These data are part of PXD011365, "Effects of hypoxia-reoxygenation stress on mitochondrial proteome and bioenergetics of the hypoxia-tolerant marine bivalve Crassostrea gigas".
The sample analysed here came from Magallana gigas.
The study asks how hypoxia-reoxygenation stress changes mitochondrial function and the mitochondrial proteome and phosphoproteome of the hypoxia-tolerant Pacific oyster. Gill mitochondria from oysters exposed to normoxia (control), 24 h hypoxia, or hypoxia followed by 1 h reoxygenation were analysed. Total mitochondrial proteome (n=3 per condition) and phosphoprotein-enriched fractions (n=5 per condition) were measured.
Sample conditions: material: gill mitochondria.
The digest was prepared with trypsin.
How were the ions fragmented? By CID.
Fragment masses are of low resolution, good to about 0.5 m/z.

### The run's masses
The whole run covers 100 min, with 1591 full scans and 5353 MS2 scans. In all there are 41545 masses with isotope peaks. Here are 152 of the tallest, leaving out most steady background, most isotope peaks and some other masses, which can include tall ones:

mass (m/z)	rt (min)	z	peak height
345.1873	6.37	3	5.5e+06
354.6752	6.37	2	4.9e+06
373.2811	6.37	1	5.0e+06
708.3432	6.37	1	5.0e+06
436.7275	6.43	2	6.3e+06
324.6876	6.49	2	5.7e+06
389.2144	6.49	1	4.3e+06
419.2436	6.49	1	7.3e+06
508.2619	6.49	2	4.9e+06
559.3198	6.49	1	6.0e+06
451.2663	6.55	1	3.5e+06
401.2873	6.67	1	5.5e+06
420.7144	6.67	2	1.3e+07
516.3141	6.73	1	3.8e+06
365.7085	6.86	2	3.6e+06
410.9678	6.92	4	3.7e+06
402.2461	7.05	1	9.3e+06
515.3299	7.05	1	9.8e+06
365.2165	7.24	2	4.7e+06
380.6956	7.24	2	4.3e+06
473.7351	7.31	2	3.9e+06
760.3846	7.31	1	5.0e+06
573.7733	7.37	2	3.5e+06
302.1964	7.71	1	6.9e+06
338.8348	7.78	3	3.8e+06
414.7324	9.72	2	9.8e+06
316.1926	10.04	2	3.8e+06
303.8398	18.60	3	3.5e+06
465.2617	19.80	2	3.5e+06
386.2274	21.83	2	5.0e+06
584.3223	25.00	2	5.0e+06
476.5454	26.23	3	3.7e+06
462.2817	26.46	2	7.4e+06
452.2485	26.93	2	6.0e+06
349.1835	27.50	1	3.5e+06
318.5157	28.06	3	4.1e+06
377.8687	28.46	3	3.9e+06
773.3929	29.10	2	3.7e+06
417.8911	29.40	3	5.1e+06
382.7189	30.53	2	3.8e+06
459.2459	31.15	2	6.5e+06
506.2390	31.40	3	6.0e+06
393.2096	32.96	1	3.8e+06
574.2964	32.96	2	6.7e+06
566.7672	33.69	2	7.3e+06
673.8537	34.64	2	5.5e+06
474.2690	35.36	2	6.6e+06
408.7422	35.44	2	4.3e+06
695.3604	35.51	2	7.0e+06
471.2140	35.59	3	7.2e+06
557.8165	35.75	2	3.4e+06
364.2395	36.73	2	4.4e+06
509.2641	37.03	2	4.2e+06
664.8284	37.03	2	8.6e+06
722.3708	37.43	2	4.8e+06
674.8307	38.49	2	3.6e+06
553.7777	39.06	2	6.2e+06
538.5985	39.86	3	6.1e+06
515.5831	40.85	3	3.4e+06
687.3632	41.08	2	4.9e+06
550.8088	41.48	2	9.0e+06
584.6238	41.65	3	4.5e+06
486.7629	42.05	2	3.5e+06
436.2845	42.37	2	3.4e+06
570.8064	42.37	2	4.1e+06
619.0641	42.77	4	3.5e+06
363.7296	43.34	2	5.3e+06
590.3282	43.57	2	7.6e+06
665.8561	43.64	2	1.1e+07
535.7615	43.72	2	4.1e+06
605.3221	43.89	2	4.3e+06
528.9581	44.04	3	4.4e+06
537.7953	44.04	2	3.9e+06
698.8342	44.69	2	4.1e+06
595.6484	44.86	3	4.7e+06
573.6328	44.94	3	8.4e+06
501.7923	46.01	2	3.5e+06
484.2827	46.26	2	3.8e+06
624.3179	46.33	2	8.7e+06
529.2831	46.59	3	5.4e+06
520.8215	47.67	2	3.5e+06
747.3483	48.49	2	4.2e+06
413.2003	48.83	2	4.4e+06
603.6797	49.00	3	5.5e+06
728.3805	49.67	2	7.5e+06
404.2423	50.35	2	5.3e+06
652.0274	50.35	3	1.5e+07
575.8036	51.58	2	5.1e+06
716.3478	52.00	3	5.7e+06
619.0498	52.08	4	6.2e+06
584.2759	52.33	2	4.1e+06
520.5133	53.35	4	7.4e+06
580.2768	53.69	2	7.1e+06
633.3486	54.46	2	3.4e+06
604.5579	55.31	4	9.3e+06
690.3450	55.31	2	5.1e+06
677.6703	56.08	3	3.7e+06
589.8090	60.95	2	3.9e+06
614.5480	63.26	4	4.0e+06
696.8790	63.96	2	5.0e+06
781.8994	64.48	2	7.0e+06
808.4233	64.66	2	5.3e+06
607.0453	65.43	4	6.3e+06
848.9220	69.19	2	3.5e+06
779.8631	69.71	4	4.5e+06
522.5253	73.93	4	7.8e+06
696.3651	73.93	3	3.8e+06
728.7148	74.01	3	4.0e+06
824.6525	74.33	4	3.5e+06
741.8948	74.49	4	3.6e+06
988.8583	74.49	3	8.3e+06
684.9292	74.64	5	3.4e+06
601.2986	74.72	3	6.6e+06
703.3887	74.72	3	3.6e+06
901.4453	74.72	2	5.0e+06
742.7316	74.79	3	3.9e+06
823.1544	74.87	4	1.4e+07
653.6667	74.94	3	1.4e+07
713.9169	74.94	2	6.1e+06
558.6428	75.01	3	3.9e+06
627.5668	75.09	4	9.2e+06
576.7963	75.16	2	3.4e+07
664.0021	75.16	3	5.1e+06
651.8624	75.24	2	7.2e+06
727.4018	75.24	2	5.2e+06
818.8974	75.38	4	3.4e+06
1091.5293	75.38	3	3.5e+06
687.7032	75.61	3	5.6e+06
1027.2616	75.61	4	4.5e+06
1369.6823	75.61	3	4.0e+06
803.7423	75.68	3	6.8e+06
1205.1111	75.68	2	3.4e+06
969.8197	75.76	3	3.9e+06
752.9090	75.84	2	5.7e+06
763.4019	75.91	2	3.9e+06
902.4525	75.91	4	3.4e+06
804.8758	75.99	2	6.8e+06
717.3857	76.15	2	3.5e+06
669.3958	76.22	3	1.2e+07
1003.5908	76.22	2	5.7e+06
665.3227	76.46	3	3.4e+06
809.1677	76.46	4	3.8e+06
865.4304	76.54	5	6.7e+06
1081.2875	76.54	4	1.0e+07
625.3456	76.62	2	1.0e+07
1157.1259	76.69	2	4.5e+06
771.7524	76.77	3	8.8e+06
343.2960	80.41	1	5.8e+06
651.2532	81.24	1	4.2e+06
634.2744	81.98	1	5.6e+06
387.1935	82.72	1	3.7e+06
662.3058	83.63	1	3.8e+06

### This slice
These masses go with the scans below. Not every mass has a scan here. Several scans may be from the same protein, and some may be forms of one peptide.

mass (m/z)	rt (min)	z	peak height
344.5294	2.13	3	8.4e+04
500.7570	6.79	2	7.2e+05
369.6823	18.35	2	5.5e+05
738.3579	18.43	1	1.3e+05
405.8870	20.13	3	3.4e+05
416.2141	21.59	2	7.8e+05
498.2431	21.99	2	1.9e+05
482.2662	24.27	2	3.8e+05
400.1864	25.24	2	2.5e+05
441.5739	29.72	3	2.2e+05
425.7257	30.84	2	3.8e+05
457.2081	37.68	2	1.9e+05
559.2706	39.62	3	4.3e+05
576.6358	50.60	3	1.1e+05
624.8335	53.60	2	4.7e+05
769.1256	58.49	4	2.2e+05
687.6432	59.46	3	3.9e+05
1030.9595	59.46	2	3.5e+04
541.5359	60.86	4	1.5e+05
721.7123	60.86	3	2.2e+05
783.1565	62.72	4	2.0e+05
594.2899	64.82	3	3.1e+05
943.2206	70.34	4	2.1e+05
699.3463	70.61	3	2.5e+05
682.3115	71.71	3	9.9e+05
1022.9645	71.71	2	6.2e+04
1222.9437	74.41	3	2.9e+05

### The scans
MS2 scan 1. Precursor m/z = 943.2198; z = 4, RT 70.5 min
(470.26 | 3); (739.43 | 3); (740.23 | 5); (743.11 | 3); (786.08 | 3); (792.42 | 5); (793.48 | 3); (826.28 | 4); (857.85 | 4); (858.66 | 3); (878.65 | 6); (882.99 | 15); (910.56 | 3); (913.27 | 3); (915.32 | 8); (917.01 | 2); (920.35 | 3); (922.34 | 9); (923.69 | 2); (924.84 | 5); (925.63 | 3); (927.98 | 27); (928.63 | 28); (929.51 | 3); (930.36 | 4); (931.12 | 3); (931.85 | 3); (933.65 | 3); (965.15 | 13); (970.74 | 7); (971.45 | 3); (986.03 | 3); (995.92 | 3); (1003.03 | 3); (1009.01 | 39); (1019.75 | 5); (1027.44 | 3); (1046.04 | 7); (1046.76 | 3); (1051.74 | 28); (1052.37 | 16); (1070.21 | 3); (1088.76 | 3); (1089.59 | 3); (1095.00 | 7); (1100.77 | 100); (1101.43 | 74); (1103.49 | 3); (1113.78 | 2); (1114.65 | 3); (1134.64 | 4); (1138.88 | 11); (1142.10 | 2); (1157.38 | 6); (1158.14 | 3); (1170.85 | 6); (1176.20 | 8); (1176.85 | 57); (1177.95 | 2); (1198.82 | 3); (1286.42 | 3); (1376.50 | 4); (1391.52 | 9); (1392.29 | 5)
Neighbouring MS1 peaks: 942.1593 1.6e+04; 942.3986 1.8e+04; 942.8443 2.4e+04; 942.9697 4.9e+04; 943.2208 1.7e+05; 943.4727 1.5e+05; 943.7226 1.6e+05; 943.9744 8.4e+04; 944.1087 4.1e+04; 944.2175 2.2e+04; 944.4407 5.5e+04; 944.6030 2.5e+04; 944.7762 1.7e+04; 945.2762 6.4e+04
Fragment matches: 792.42: y7; 920.35: y8 +K; 1134.64: y10 +DV; 986.03: y17(2+); 1113.78: y20(2+) +GVV; 1391.52: y25(2+); 927.98: y25(3+); 1051.74: y28(3+) +ENQ; 1100.77: y29(3+) +F; 1176.20: y32(3+) +GGI; 470.26: b5; 971.45: b9-NH3; 793.48: y7 13C
Hits: {"IEGGIFENQPISEEGVVKSYDTLEDVKPEQGYAK with an M+1 precursor": 0.95}
Protein: LIM domain and actin-binding protein 1 (CGI_10012729, K1QT91, Magallana gigas)

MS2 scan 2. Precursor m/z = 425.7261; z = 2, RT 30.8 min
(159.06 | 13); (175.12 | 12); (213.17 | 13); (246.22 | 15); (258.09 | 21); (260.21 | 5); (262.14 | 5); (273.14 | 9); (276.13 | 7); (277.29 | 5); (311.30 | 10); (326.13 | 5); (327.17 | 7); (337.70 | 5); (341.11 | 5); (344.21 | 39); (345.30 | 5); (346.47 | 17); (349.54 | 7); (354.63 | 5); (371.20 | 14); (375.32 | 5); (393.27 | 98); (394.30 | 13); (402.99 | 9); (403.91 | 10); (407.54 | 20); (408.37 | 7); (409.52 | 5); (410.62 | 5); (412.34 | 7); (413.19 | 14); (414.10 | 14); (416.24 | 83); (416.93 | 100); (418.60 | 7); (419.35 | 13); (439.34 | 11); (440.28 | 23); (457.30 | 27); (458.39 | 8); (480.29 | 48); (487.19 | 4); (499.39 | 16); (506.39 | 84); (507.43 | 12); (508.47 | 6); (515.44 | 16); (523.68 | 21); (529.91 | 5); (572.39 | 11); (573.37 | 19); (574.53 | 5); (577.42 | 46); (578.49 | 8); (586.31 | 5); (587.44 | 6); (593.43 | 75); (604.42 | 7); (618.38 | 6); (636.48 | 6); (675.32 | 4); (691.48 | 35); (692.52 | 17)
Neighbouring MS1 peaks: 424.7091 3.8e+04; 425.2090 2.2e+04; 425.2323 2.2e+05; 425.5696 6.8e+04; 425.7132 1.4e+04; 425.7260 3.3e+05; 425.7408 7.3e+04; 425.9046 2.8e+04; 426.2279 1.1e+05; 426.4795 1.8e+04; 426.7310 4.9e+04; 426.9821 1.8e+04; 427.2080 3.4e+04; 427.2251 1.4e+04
Fragment matches: 175.12: y1 +R; 262.14: y2 +S; 393.27: y3 +M; 480.29: y4 +S; 593.43: y5 +L; 159.06: b2 +TG; 258.09: b3 +V; 371.20: b4 +L; 675.32: y6-NH3; 440.28: b5-H2O; 416.93: precursor-H2O(2+); 394.30: y3 13C
Hits: {"TGVLSMSR": 0.99}
Protein: Cadherin-23 (CGI_10025805, K1PXB6, Magallana gigas)

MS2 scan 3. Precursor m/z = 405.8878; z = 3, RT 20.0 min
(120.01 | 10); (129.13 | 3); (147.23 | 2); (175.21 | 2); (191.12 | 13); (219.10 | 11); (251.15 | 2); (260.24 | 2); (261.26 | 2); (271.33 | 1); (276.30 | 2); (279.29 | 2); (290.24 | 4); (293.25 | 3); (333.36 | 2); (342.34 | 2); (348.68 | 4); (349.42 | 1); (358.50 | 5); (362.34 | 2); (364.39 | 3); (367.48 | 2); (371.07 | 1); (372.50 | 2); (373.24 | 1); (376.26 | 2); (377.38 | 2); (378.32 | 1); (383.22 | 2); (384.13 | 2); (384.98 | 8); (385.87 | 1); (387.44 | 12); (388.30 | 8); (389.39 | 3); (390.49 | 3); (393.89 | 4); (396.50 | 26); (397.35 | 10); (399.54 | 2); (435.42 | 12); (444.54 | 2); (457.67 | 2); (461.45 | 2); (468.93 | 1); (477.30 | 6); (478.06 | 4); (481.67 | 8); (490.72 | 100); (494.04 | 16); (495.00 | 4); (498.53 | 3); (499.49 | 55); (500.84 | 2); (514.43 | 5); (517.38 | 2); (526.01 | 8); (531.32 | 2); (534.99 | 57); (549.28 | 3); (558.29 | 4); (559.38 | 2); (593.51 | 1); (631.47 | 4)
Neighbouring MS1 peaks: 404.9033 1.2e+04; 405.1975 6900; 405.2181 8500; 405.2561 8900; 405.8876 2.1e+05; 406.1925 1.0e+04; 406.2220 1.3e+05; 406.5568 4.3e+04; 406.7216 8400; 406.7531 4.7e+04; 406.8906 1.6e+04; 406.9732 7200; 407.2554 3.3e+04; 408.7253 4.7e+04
Fragment matches: 147.23: y1 +K; 631.47: y6; 435.42: y8(2+) +TH; 499.49: y9(2+) +Q; 534.99: y10(2+) +A; 219.10: b2 +FA; 293.25: b5(2+) +QTH; 129.13: y1-H2O; 191.12: a2; 490.72: y9-H2O(2+) or y9-NH3(2+); 120.01: immonium F
Hits: {"FAQTHGLQSVK": 0.98}
Protein: Coiled-coil domain-containing protein 81 (A0A8W8J2Y9, Magallana gigas)

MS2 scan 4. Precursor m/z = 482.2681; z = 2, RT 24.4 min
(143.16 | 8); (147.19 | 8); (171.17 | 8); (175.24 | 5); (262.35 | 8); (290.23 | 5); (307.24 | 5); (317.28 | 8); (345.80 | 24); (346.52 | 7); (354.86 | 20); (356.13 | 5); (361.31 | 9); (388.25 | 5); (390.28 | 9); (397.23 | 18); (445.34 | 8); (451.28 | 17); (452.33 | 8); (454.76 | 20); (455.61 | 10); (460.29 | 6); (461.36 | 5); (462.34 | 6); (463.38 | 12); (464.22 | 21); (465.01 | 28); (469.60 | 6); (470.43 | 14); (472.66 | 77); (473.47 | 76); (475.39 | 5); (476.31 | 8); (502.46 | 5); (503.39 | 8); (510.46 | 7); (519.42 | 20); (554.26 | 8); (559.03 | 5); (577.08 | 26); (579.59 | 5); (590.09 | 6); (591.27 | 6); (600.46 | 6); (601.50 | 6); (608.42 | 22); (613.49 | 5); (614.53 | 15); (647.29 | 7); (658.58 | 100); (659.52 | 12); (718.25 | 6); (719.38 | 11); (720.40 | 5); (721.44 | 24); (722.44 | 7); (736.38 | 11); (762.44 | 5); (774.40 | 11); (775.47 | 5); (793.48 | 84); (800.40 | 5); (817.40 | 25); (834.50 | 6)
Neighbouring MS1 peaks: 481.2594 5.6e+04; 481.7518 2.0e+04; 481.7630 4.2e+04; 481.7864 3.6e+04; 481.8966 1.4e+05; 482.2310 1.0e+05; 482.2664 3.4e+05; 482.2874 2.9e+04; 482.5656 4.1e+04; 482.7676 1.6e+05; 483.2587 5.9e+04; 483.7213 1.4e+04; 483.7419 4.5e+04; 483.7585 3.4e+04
Fragment matches: 147.19: y1 +K; 317.28: y3 +AV; 445.34: y4 +Q; 608.42: y5 +Y; 736.38: y6 +Q; 793.48: y7 +G; 397.23: y7(2+); 171.17: b2 +GI; 356.13: b4 +GQ; 519.42: b5 +Y; 647.29: b6 +Q; 817.40: b8 +AV; 591.27: y5-NH3; 719.38: y6-NH3; 800.40: b8-NH3; 143.16: a2; 720.40: y6-NH3 13C
Hits: {"GIGQYQAVK": 0.99}
Protein: Protein kinase domain-containing protein (A0A8W8MD73, Magallana gigas)

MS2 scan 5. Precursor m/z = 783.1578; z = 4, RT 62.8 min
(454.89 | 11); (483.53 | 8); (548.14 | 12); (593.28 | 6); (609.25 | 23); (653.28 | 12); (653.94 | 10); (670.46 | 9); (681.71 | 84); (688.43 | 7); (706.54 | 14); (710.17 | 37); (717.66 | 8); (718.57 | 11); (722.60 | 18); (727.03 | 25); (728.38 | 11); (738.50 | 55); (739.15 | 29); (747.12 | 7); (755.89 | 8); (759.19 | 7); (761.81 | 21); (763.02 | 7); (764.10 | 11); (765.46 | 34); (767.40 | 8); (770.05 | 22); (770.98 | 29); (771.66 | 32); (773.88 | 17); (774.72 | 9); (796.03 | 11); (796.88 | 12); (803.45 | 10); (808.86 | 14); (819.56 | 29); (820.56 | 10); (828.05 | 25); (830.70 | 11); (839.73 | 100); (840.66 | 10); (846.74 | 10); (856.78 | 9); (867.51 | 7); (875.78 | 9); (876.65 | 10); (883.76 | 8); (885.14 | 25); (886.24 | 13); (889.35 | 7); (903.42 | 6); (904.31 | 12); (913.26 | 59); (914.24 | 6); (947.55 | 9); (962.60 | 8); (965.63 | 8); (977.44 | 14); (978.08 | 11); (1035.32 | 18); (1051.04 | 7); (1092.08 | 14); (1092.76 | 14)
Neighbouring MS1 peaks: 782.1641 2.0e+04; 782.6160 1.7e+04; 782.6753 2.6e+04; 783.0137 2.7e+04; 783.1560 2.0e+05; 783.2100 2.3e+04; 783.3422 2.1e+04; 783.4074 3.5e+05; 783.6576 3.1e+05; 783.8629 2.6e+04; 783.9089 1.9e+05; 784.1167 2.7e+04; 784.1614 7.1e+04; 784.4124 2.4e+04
Fragment matches: 965.63: y8; 483.53: y8(2+); 681.71: y12(2+); 710.17: y13(2+) +G; 738.50: y14(2+) +G; 796.03: y15(2+) +D; 839.73: y16(2+) +S; 913.26: y17(2+) +F; 977.44: y18(2+) +E; 1035.32: y19(2+) +D; 1092.08: y20(2+) +N; 889.35: y24(3+); 593.28: b5; 706.54: b6 +L; 819.56: b7 +L; 947.55: b8 +Q; 653.28: b11(2+) +NDE; 727.03: b12(2+) +F; 828.05: b14(2+) +SD; 856.78: b15(2+) +G; 885.14: b16(2+) +G; 688.43: b6-H2O; 820.56: b7 13C
Hits: {"EHVVQLLQNDEFSDGGPGLEPVQIKPQR": 0.99}
Protein: Integrin beta (A0A8W8MG07, Magallana gigas)

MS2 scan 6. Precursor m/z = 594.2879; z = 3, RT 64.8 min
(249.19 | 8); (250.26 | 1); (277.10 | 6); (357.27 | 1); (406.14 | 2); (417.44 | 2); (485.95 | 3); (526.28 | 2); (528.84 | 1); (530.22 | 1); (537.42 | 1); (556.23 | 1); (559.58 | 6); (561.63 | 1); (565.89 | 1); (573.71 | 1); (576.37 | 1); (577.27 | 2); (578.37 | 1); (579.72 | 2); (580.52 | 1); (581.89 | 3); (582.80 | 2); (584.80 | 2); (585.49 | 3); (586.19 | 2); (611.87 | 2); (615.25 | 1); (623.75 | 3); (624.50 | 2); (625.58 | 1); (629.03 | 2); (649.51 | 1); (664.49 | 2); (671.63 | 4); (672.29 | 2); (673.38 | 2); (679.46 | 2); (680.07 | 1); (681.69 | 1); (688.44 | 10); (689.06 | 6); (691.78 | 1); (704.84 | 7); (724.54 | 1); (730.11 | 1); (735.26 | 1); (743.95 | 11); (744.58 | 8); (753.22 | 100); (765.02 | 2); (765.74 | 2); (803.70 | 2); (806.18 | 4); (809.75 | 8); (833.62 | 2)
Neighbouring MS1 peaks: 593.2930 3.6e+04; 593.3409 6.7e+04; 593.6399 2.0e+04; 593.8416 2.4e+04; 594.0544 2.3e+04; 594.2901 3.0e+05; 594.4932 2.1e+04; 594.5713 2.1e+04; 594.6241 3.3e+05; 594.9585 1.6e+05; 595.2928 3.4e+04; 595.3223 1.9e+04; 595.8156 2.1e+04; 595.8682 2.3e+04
Fragment matches: 833.62: y7; 485.95: y8(2+) +H; 559.58: y9(2+) +F; 688.44: y11(2+) +EE; 753.22: y12(2+) +E; 809.75: y13(2+) +L; 277.10: b2 +YL; 679.46: y11-H2O(2+); 743.95: y12-H2O(2+); 249.19: a2
Hits: {"YLEEEFHPLGLYDR": 0.99}
Protein: Eukaryotic translation initiation factor 3 subunit A (A0A8W8INP3, Magallana gigas)

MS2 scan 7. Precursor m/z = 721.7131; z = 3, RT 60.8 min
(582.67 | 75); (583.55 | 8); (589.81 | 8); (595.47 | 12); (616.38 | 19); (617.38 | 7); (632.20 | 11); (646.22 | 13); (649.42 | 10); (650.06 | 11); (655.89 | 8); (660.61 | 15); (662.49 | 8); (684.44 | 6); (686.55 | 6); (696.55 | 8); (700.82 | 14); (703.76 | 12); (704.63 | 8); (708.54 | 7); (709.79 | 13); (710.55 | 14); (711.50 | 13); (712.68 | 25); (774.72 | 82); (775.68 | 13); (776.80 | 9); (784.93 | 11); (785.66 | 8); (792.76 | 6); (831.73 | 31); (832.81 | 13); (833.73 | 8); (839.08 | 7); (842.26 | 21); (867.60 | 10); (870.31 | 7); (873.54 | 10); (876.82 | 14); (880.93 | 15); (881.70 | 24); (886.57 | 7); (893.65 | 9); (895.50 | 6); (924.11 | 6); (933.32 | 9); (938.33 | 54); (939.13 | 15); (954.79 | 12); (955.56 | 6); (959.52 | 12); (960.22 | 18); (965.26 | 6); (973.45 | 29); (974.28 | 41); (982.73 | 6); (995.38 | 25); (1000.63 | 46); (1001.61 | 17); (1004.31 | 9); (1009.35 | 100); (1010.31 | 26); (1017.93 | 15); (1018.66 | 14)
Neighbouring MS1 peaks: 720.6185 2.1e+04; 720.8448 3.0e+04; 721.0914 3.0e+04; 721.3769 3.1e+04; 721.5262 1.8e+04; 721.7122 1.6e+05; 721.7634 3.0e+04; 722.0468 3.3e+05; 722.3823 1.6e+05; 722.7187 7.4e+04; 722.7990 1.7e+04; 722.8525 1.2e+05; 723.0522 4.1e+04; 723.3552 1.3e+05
Fragment matches: 616.38: y6; 784.93: y13(2+); 954.79: y16(2+) +PLE; 1004.31: y17(2+) +V; 595.47: b5; 660.61: b10(2+); 774.72: b12(2+) +ID; 831.73: b13(2+) +N; 880.93: b14(2+) +V; 938.33: b15(2+) +N; 1009.35: b17(2+) +AA; 582.67: y10(2+) or b9(2+); 1000.63: y9 or b8; 617.38: y6 13C
Hits: {"RVPLEEFEYRIDNVNAAK": 0.99}
Protein: Mitochondrial-processing peptidase subunit beta (A0A8W8LKQ2, Magallana gigas)

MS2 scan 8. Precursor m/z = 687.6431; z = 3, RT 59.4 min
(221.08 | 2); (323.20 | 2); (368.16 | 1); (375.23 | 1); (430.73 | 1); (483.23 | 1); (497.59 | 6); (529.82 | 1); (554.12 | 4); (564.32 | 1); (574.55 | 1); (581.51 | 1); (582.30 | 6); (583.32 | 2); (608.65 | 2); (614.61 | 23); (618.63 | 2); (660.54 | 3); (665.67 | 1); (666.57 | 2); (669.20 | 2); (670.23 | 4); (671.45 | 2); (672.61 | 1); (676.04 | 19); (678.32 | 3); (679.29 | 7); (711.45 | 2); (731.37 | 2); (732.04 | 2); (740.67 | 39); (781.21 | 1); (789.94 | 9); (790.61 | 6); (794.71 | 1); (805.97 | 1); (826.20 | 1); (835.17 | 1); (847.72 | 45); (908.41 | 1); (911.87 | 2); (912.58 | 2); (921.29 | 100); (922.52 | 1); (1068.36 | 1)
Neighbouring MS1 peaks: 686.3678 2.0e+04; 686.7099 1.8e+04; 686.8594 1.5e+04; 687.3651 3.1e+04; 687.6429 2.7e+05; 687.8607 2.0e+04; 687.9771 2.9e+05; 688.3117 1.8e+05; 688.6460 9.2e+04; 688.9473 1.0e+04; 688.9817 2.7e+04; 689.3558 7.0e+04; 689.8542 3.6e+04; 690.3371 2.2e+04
Fragment matches: 497.59: y8(2+); 618.63: y10(2+) +EI; 676.04: y11(2+) +D; 740.67: y12(2+) +E; 789.94: y13(2+) +V; 847.72: y14(2+) +D; 921.29: y15(2+) +F; 614.61: y15(3+); 221.08: b2 +GY; 582.30: b5 +FDV
Hits: {"GYFDVEDEIDEM(+15.99)KVEAR": 0.99}
Protein: Solute carrier family 2, facilitated glucose transporter member 1 (CGI_10027842, K1QTP5, Magallana gigas)

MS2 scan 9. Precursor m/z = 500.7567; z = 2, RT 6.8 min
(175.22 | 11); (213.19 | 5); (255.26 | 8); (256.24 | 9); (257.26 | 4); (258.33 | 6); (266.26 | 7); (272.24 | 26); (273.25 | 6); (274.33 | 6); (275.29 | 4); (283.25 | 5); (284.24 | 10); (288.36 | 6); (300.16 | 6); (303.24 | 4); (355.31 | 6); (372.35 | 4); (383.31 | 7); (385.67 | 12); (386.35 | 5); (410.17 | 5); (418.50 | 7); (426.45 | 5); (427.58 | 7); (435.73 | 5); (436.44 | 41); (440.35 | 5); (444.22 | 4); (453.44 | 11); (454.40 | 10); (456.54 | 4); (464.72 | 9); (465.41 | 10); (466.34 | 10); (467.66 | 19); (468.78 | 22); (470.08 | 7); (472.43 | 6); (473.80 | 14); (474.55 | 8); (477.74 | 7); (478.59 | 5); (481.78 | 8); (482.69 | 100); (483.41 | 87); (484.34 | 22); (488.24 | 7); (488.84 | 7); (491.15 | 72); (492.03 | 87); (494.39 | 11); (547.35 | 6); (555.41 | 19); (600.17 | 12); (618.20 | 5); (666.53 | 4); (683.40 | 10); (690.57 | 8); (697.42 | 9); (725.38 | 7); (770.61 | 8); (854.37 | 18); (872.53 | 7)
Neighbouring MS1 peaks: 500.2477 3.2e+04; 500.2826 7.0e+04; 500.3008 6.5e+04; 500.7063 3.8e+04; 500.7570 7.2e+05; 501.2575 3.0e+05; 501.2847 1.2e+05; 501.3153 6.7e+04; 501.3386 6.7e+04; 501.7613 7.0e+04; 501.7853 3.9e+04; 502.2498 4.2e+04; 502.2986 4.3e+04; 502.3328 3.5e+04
Fragment matches: 284.24: y2 +HK; 383.31: y3 +V; 555.41: y5 +TA; 683.40: y6 +Q; 770.61: y7 +S; 436.44: y8(2+) +T; 547.35: b5; 854.37: b8 +AVH; 266.26: y2-H2O; 213.19: b2-H2O; 300.16: b3-H2O; 492.03: precursor-H2O(2+)
Hits: {"(+42.01)-STSQTAVHK": 0.99}
Protein: Staphylococcal nuclease domain-containing protein 1 (A0A8W8JHY1, Magallana gigas)

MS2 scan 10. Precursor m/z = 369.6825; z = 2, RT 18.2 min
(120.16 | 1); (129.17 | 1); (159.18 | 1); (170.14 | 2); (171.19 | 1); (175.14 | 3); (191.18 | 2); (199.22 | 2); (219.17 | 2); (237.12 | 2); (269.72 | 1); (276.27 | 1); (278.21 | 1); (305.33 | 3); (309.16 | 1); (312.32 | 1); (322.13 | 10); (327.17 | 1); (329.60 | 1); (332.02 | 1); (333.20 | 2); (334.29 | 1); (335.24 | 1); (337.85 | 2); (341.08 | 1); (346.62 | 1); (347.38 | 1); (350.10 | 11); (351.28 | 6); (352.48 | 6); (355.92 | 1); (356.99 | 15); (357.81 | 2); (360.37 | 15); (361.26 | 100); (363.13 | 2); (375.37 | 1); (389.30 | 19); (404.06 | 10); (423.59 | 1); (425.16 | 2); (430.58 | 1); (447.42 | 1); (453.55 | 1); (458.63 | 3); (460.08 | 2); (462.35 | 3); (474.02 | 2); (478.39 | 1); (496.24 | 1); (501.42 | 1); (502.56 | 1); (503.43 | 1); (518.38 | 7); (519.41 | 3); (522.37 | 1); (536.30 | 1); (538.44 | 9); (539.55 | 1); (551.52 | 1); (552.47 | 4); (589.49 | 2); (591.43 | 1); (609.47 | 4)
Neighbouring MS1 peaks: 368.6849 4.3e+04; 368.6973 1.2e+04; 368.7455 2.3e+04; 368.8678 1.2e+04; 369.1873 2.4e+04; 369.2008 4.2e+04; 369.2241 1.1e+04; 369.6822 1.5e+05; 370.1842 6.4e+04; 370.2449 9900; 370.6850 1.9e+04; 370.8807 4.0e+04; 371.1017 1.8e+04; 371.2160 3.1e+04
Fragment matches: 350.10: y3 +LSM; 389.30: b4
Hits: {"MSGLLSM": 0.85, "none of these": 0.15}
Protein: Telomere-associated protein RIF1 (CGI_10026198, K1QFG2, Magallana gigas)

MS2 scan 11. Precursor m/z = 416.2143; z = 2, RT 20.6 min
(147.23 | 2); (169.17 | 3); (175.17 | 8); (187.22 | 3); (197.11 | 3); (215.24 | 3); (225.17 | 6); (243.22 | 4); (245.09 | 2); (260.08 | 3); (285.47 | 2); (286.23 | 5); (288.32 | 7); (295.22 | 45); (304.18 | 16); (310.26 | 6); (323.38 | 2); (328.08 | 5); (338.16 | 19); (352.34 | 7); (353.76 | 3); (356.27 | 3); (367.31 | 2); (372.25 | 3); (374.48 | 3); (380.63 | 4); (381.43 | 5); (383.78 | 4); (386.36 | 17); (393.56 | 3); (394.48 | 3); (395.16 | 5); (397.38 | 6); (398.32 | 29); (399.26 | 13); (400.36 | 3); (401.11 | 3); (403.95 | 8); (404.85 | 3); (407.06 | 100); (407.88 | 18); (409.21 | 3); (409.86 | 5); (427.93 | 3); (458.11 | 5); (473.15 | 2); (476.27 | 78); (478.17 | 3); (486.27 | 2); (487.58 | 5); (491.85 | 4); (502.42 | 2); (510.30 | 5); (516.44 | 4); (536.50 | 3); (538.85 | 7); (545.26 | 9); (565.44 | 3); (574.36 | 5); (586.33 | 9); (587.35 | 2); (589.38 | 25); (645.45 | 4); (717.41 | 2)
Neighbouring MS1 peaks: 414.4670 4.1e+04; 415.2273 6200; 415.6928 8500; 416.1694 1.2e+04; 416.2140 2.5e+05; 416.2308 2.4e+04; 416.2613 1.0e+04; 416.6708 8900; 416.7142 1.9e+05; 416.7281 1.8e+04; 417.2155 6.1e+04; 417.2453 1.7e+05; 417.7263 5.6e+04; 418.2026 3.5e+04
Fragment matches: none
Hits: none found

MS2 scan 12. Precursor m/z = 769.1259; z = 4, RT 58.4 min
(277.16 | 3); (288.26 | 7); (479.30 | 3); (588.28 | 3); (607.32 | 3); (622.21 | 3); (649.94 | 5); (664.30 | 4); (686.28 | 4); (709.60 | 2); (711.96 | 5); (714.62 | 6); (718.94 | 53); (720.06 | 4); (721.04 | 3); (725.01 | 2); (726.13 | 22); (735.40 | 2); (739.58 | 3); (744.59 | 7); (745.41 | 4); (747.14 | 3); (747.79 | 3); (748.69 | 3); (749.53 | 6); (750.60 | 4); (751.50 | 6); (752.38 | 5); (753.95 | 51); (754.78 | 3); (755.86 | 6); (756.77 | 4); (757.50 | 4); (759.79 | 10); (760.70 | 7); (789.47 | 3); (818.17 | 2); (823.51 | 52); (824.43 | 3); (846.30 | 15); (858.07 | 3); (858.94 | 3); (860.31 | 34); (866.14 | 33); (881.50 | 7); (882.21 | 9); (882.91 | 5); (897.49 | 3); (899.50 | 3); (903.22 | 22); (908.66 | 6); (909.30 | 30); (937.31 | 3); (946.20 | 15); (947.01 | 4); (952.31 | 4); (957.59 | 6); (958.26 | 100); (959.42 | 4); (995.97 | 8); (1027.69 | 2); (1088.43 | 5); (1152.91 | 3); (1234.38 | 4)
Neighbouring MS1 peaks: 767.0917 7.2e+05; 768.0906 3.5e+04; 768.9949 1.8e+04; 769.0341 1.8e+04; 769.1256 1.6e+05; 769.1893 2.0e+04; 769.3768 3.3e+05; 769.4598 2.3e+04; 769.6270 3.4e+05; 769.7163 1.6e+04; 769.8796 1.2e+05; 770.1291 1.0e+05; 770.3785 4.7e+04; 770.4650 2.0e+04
Fragment matches: 1027.69: y9; 846.30: y15(2+); 946.20: y17(2+) +EA; 995.97: y18(2+) +V; 726.13: y20(3+) +GQ; 823.51: y22(3+) +YE; 866.14: y23(3+) +Q; 958.26: y25(3+) +FE; 479.30: b4; 607.32: b5 +Q; 899.50: b7 +YE; 903.22: y24-NH3(3+) or y24-H2O(3+)
Hits: {"TTFEQYEGQVEAGVYESKPQDRGDIVK": 0.99}
Protein: LIM domain and actin-binding protein 1 (CGI_10012729, K1QT91, Magallana gigas)

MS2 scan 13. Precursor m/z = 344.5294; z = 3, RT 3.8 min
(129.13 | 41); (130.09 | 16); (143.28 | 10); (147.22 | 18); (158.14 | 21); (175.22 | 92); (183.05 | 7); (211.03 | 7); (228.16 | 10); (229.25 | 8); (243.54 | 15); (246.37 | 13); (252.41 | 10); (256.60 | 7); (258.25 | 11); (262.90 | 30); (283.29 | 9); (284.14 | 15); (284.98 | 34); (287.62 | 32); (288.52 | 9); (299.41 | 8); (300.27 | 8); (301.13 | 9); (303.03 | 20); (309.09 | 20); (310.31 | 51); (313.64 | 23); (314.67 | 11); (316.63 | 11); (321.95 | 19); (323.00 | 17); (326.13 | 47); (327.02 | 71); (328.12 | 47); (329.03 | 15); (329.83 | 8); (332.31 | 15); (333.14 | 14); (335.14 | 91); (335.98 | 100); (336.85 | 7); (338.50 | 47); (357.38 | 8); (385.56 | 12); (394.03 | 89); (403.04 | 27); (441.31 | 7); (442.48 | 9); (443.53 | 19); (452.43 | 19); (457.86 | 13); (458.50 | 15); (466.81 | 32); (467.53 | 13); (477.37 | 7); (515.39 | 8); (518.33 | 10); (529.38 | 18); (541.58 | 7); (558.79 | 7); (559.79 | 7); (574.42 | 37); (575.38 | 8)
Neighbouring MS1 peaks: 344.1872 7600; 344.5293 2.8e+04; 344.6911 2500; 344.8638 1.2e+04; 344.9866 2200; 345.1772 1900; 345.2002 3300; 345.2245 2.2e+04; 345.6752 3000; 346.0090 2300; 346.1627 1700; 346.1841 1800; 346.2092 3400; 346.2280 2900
Fragment matches: 147.22: y1 +K; 246.37: y2 +V; 252.41: y4(2+) +EQ; 452.43: y8(2+); 258.25: b2 +KE; 529.38: b5 +SAI; 394.03: b7(2+) +EQ; 129.13: y1-H2O; 228.16: y2-H2O; 443.53: b8(2+) or y8-H2O(2+); 338.50: precursor-H2O(3+)
Hits: {"KESAIEQVK": 0.98}
Protein: BPTI/Kunitz inhibitor domain-containing protein (A0A8W8P4T5, Magallana gigas)

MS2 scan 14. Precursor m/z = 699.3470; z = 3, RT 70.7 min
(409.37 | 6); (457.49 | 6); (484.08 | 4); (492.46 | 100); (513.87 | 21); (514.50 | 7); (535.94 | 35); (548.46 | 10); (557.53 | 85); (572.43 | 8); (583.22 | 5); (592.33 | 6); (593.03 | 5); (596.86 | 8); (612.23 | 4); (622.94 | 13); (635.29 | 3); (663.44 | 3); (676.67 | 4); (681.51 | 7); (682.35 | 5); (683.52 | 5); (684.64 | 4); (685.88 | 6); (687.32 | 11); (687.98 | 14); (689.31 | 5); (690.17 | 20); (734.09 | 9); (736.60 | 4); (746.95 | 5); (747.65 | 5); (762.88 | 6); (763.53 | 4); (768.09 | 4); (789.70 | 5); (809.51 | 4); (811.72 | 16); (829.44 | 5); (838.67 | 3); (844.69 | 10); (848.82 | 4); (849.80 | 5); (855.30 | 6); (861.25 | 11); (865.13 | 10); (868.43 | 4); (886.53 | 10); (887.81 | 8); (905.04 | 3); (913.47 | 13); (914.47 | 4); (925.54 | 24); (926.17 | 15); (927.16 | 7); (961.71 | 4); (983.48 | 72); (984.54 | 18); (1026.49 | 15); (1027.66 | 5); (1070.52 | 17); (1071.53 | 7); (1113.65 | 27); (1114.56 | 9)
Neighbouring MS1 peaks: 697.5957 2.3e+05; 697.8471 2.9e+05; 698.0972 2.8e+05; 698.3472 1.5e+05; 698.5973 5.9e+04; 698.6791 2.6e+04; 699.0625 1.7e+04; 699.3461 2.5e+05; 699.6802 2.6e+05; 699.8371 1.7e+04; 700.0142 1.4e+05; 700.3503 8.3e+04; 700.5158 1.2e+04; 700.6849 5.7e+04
Fragment matches: 409.37: y3 +SFR; 572.43: y4 +Y; 829.44: y6 +QE; 886.53: y7 +G; 983.48: y8 +P; 492.46: y8(2+); 1070.52: y9 +S; 535.94: y9(2+); 592.33: y10(2+) +L; 913.47: b8; 1026.49: b9 +L; 513.87: b9(2+); 1113.65: b10 +S; 557.53: b10(2+); 762.88: b14(2+); 844.69: b15(2+) +Y; 868.43: y7-H2O; 734.09: y13-H2O(2+); 865.13: y15-H2O(2+); 548.46: b10-H2O(2+); 596.86: b11-H2O(2+); 914.47: b8 13C; 984.54: y8 13C; 1027.66: b9 13C; 1071.53: y9 13C; 1114.56: b10 13C
Hits: {"LVHFDPGFLSPGQEYSFR": 0.99}
Protein: Uncharacterized protein (A0A8W8P1E9, Magallana gigas)

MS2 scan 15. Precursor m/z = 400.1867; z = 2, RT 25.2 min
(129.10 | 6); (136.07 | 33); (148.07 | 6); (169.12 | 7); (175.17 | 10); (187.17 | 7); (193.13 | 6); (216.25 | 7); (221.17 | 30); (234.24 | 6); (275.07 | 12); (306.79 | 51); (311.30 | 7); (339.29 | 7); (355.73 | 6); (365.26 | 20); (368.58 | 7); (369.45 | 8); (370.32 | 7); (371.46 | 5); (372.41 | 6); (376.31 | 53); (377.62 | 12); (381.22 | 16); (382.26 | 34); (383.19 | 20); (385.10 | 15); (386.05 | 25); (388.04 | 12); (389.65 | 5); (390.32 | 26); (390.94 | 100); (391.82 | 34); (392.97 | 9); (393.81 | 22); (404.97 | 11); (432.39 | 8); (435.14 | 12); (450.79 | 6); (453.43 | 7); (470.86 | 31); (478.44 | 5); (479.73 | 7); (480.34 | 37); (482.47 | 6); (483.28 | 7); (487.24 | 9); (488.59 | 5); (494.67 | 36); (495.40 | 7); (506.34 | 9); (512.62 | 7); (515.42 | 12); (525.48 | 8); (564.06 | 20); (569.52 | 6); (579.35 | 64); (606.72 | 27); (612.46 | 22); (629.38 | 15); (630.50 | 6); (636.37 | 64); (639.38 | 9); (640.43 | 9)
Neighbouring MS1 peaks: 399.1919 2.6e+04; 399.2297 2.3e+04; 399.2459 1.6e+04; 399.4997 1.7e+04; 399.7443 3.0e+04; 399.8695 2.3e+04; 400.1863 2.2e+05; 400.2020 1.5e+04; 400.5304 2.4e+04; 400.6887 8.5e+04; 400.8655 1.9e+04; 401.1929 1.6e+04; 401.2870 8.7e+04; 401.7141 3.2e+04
Fragment matches: 234.24: y2 +SK; 365.26: y3 +M; 480.34: y4 +D; 579.35: y5 +V; 636.37: y6 +G; 221.17: b2 +YG; 435.14: b4 +VD; 129.10: y1-H2O; 216.25: y2-H2O; 193.13: a2; 390.94: precursor-H2O(2+)
Hits: {"YGVDMSK": 0.98}
Protein: Plasminogen (A0A8W8I5I6, Magallana gigas)

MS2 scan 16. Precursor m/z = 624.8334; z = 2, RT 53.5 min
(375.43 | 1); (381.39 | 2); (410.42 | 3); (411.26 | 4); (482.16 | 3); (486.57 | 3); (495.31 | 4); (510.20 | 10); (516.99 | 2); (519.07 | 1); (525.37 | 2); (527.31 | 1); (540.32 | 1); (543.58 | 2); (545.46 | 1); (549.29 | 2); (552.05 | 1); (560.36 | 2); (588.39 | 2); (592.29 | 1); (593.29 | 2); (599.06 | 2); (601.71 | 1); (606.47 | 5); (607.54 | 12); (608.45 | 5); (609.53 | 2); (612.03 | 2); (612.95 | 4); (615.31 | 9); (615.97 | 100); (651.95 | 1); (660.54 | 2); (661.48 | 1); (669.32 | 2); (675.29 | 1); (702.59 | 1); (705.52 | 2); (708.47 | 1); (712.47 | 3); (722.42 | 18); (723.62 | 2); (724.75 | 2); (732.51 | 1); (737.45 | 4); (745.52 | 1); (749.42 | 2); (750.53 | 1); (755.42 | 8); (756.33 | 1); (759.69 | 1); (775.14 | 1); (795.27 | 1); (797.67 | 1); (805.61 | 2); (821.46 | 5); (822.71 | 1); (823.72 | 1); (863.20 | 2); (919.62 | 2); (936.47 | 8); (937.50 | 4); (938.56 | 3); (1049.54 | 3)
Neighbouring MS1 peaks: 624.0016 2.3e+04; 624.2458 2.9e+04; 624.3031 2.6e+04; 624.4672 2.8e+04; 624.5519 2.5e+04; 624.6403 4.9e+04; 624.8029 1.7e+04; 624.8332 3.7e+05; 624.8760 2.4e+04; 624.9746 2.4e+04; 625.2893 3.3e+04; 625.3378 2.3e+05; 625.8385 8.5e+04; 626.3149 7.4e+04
Fragment matches: 495.31: y4; 722.42: y6 +NL; 821.46: y7 +V; 936.47: y8 +D; 1049.54: y9 +I; 525.37: y9(2+); 411.26: b4-NH3; 510.20: b5-NH3; 737.45: b7-NH3; 615.97: precursor-H2O(2+); 723.62: y6 13C
Hits: {"QAIDVNLNSFK": 0.99}
Protein: Protein kinase domain-containing protein (A0A8W8MD73, Magallana gigas)

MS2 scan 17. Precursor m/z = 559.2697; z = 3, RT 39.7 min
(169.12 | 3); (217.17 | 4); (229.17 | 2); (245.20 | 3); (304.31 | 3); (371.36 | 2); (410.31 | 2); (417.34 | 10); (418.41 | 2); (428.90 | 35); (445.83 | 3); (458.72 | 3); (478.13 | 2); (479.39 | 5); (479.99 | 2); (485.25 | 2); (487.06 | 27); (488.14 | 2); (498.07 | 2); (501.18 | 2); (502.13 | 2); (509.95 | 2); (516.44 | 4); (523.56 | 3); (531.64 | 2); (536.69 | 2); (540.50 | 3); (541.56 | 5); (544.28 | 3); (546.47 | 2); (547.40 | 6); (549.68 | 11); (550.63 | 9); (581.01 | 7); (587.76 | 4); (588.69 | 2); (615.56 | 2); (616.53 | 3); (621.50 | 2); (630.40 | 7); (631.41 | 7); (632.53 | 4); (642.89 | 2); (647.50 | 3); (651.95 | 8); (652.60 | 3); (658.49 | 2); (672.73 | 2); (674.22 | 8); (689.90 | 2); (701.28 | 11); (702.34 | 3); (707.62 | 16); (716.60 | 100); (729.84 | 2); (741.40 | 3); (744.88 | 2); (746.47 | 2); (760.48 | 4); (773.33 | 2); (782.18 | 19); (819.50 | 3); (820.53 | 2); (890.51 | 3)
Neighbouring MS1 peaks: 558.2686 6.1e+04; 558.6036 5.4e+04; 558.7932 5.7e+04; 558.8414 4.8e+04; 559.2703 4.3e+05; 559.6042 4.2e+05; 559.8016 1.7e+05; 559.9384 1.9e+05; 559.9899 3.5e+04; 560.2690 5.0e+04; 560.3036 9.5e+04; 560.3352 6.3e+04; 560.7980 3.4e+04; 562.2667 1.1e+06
Fragment matches: 304.31: y2 +ER; 417.34: y3 +L; 516.44: y4 +V; 760.48: y6 +ED; 651.95: y10(2+); 716.60: y11(2+) +E; 782.18: y12(2+) +M; 245.20: b2 +LM; 523.56: b8(2+); 581.01: b9(2+) +D; 707.62: y11-H2O(2+); 485.25: b4-NH3; 217.17: a2; 418.41: y3 13C
Hits: {"LMEQREEEDVLER": 0.99}
Protein: Coiled-coil domain-containing protein 81 (A0A8W8J2Y9, Magallana gigas)

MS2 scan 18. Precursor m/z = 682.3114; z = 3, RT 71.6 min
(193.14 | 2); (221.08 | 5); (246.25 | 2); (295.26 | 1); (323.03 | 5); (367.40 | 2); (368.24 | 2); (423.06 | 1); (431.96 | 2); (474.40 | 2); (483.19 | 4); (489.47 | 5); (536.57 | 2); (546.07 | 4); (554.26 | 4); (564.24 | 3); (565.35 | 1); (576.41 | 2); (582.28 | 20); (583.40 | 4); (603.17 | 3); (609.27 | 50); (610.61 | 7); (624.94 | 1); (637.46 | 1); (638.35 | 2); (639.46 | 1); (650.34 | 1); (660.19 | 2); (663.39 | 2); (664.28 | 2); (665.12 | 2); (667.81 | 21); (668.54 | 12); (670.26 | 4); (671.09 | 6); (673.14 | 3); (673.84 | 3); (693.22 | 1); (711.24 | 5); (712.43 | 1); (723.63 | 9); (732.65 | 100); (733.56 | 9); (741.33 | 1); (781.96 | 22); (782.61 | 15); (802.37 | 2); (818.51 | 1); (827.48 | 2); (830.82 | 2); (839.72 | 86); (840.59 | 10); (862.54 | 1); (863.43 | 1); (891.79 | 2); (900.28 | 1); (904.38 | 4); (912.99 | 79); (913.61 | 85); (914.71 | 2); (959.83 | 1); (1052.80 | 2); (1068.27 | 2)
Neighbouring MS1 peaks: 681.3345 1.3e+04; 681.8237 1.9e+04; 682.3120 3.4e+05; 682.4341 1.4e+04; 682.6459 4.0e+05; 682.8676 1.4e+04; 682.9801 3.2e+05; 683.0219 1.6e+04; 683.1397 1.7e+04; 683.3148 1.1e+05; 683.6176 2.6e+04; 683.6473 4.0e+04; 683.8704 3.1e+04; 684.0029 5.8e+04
Against scan 8, the neutral mass is about 16.00 Da lighter. Shared peaks include scan 8's b2 and b5. Shifted by that mass, divided by the ion's charge: scan 8's y8(2+) to 489.47, y11(2+) to 667.81, y12(2+) to 732.65, y13(2+) to 781.96, y14(2+) to 839.72.
Fragment matches: 367.40: y6(2+); 489.47: y8(2+) +DE; 546.07: y9(2+) +I; 667.81: y11(2+) +DE; 732.65: y12(2+) +E; 781.96: y13(2+) +V; 839.72: y14(2+) +D; 912.99: y15(2+) +F; 609.27: y15(3+); 221.08: b2 +GY; 483.19: b4 +FD; 582.28: b5 +V; 711.24: b6 +E; 723.63: y12-H2O(2+); 564.24: b5-H2O; 565.35: b5-H2O 13C; 712.43: b6 13C
Hits: {"GYFDVEDEIDEMKVEAR": 0.99}
Protein: Solute carrier family 2, facilitated glucose transporter member 1 (CGI_10027842, K1QTP5, Magallana gigas)

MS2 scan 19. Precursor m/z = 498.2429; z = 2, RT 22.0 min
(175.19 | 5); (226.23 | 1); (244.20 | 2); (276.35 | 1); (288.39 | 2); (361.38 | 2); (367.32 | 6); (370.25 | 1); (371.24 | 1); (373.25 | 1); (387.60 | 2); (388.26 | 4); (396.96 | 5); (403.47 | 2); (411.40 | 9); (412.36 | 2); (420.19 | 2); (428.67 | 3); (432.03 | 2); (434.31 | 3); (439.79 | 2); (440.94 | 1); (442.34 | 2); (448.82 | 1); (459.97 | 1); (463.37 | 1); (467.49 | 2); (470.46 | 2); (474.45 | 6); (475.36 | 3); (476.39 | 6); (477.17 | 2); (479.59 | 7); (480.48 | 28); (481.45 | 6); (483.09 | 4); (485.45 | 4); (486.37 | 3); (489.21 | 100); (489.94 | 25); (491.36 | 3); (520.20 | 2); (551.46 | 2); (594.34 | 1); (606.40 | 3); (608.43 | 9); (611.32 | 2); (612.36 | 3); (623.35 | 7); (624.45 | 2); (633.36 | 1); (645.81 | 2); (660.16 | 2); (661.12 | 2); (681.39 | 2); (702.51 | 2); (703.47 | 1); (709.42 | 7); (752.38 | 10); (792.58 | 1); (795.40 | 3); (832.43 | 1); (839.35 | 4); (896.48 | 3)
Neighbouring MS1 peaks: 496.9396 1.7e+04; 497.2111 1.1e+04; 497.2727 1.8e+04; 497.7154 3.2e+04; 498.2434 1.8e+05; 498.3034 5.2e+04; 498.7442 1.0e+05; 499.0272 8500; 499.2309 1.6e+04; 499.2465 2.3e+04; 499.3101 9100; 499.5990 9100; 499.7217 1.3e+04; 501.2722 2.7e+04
Fragment matches: 367.32: y3 +GYK; 480.48: y4 +I; 608.43: y6 +GA; 709.42: y7 +T; 388.26: b4; 611.32: b7-H2O; 612.36: b7-NH3; 489.21: precursor-H2O(2+); 481.45: y4 13C
Hits: {"DGNTGAIGYK": 0.99}
Protein: Protein kinase domain-containing protein (A0A8W8MD73, Magallana gigas)

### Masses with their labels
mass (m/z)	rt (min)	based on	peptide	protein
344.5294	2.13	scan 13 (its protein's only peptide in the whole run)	KESAIEQVK	BPTI/Kunitz inhibitor domain-containing protein (A0A8W8P4T5) (rests on one peptide)
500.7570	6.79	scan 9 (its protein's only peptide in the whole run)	(+42.01)-STSQTAVHK	Staphylococcal nuclease domain-containing protein 1 (A0A8W8JHY1) (rests on one peptide)
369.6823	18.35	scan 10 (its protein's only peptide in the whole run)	MSGLLSM	Telomere-associated protein RIF1 (K1QFG2) (rests on one peptide)
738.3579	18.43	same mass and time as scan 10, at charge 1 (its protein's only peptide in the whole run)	MSGLLSM	Telomere-associated protein RIF1 (K1QFG2) (rests on one peptide)
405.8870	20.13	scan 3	FAQTHGLQSVK	Coiled-coil domain-containing protein 81 (A0A8W8J2Y9)
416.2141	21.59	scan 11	unassigned	-
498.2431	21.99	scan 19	DGNTGAIGYK	Protein kinase domain-containing protein (A0A8W8MD73)
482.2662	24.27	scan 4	GIGQYQAVK	Protein kinase domain-containing protein (A0A8W8MD73)
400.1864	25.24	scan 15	YGVDMSK	Plasminogen (A0A8W8I5I6)
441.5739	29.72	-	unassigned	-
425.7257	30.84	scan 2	TGVLSMSR	Cadherin-23 (K1PXB6)
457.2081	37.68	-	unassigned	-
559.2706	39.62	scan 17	LMEQREEEDVLER	Coiled-coil domain-containing protein 81 (A0A8W8J2Y9)
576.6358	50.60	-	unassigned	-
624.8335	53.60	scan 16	QAIDVNLNSFK	Protein kinase domain-containing protein (A0A8W8MD73)
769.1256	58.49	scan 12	TTFEQYEGQVEAGVYESKPQDRGDIVK	LIM domain and actin-binding protein 1 (K1QT91)
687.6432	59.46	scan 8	GYFDVEDEIDEM(+15.99)KVEAR	Solute carrier family 2, facilitated glucose transporter member 1 (K1QTP5)
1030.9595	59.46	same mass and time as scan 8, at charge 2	GYFDVEDEIDEM(+15.99)KVEAR	Solute carrier family 2, facilitated glucose transporter member 1 (K1QTP5)
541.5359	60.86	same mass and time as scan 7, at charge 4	RVPLEEFEYRIDNVNAAK	Mitochondrial-processing peptidase subunit beta (A0A8W8LKQ2)
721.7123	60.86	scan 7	RVPLEEFEYRIDNVNAAK	Mitochondrial-processing peptidase subunit beta (A0A8W8LKQ2)
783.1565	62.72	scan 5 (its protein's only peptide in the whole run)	EHVVQLLQNDEFSDGGPGLEPVQIKPQR	Integrin beta (A0A8W8MG07) (rests on one peptide)
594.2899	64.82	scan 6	YLEEEFHPLGLYDR	Eukaryotic translation initiation factor 3 subunit A (A0A8W8INP3)
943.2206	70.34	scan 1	IEGGIFENQPISEEGVVKSYDTLEDVKPEQGYAK with an M+1 precursor	LIM domain and actin-binding protein 1 (K1QT91)
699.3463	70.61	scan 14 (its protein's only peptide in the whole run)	LVHFDPGFLSPGQEYSFR	Uncharacterized protein (A0A8W8P1E9) (rests on one peptide)
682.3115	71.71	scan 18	GYFDVEDEIDEMKVEAR	Solute carrier family 2, facilitated glucose transporter member 1 (K1QTP5)
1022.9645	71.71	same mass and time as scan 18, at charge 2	GYFDVEDEIDEMKVEAR	Solute carrier family 2, facilitated glucose transporter member 1 (K1QTP5)
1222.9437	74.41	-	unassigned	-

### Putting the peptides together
- Scans 1 and 12: 2 peptides of LIM domain and actin-binding protein 1 (CGI_10012729, K1QT91, Magallana gigas). These scans cover residues 712-745 and 868-894 of its 1387 residues.
- Scans 3 and 17: 2 peptides of Coiled-coil domain-containing protein 81 (A0A8W8J2Y9, Magallana gigas). These scans cover residues 86-96 and 753-765 of its 856 residues.
- Scans 4, 16 and 19: 3 peptides of Protein kinase domain-containing protein (A0A8W8MD73, Magallana gigas). These scans cover residues 776-795 and 939-948 of its 1260 residues.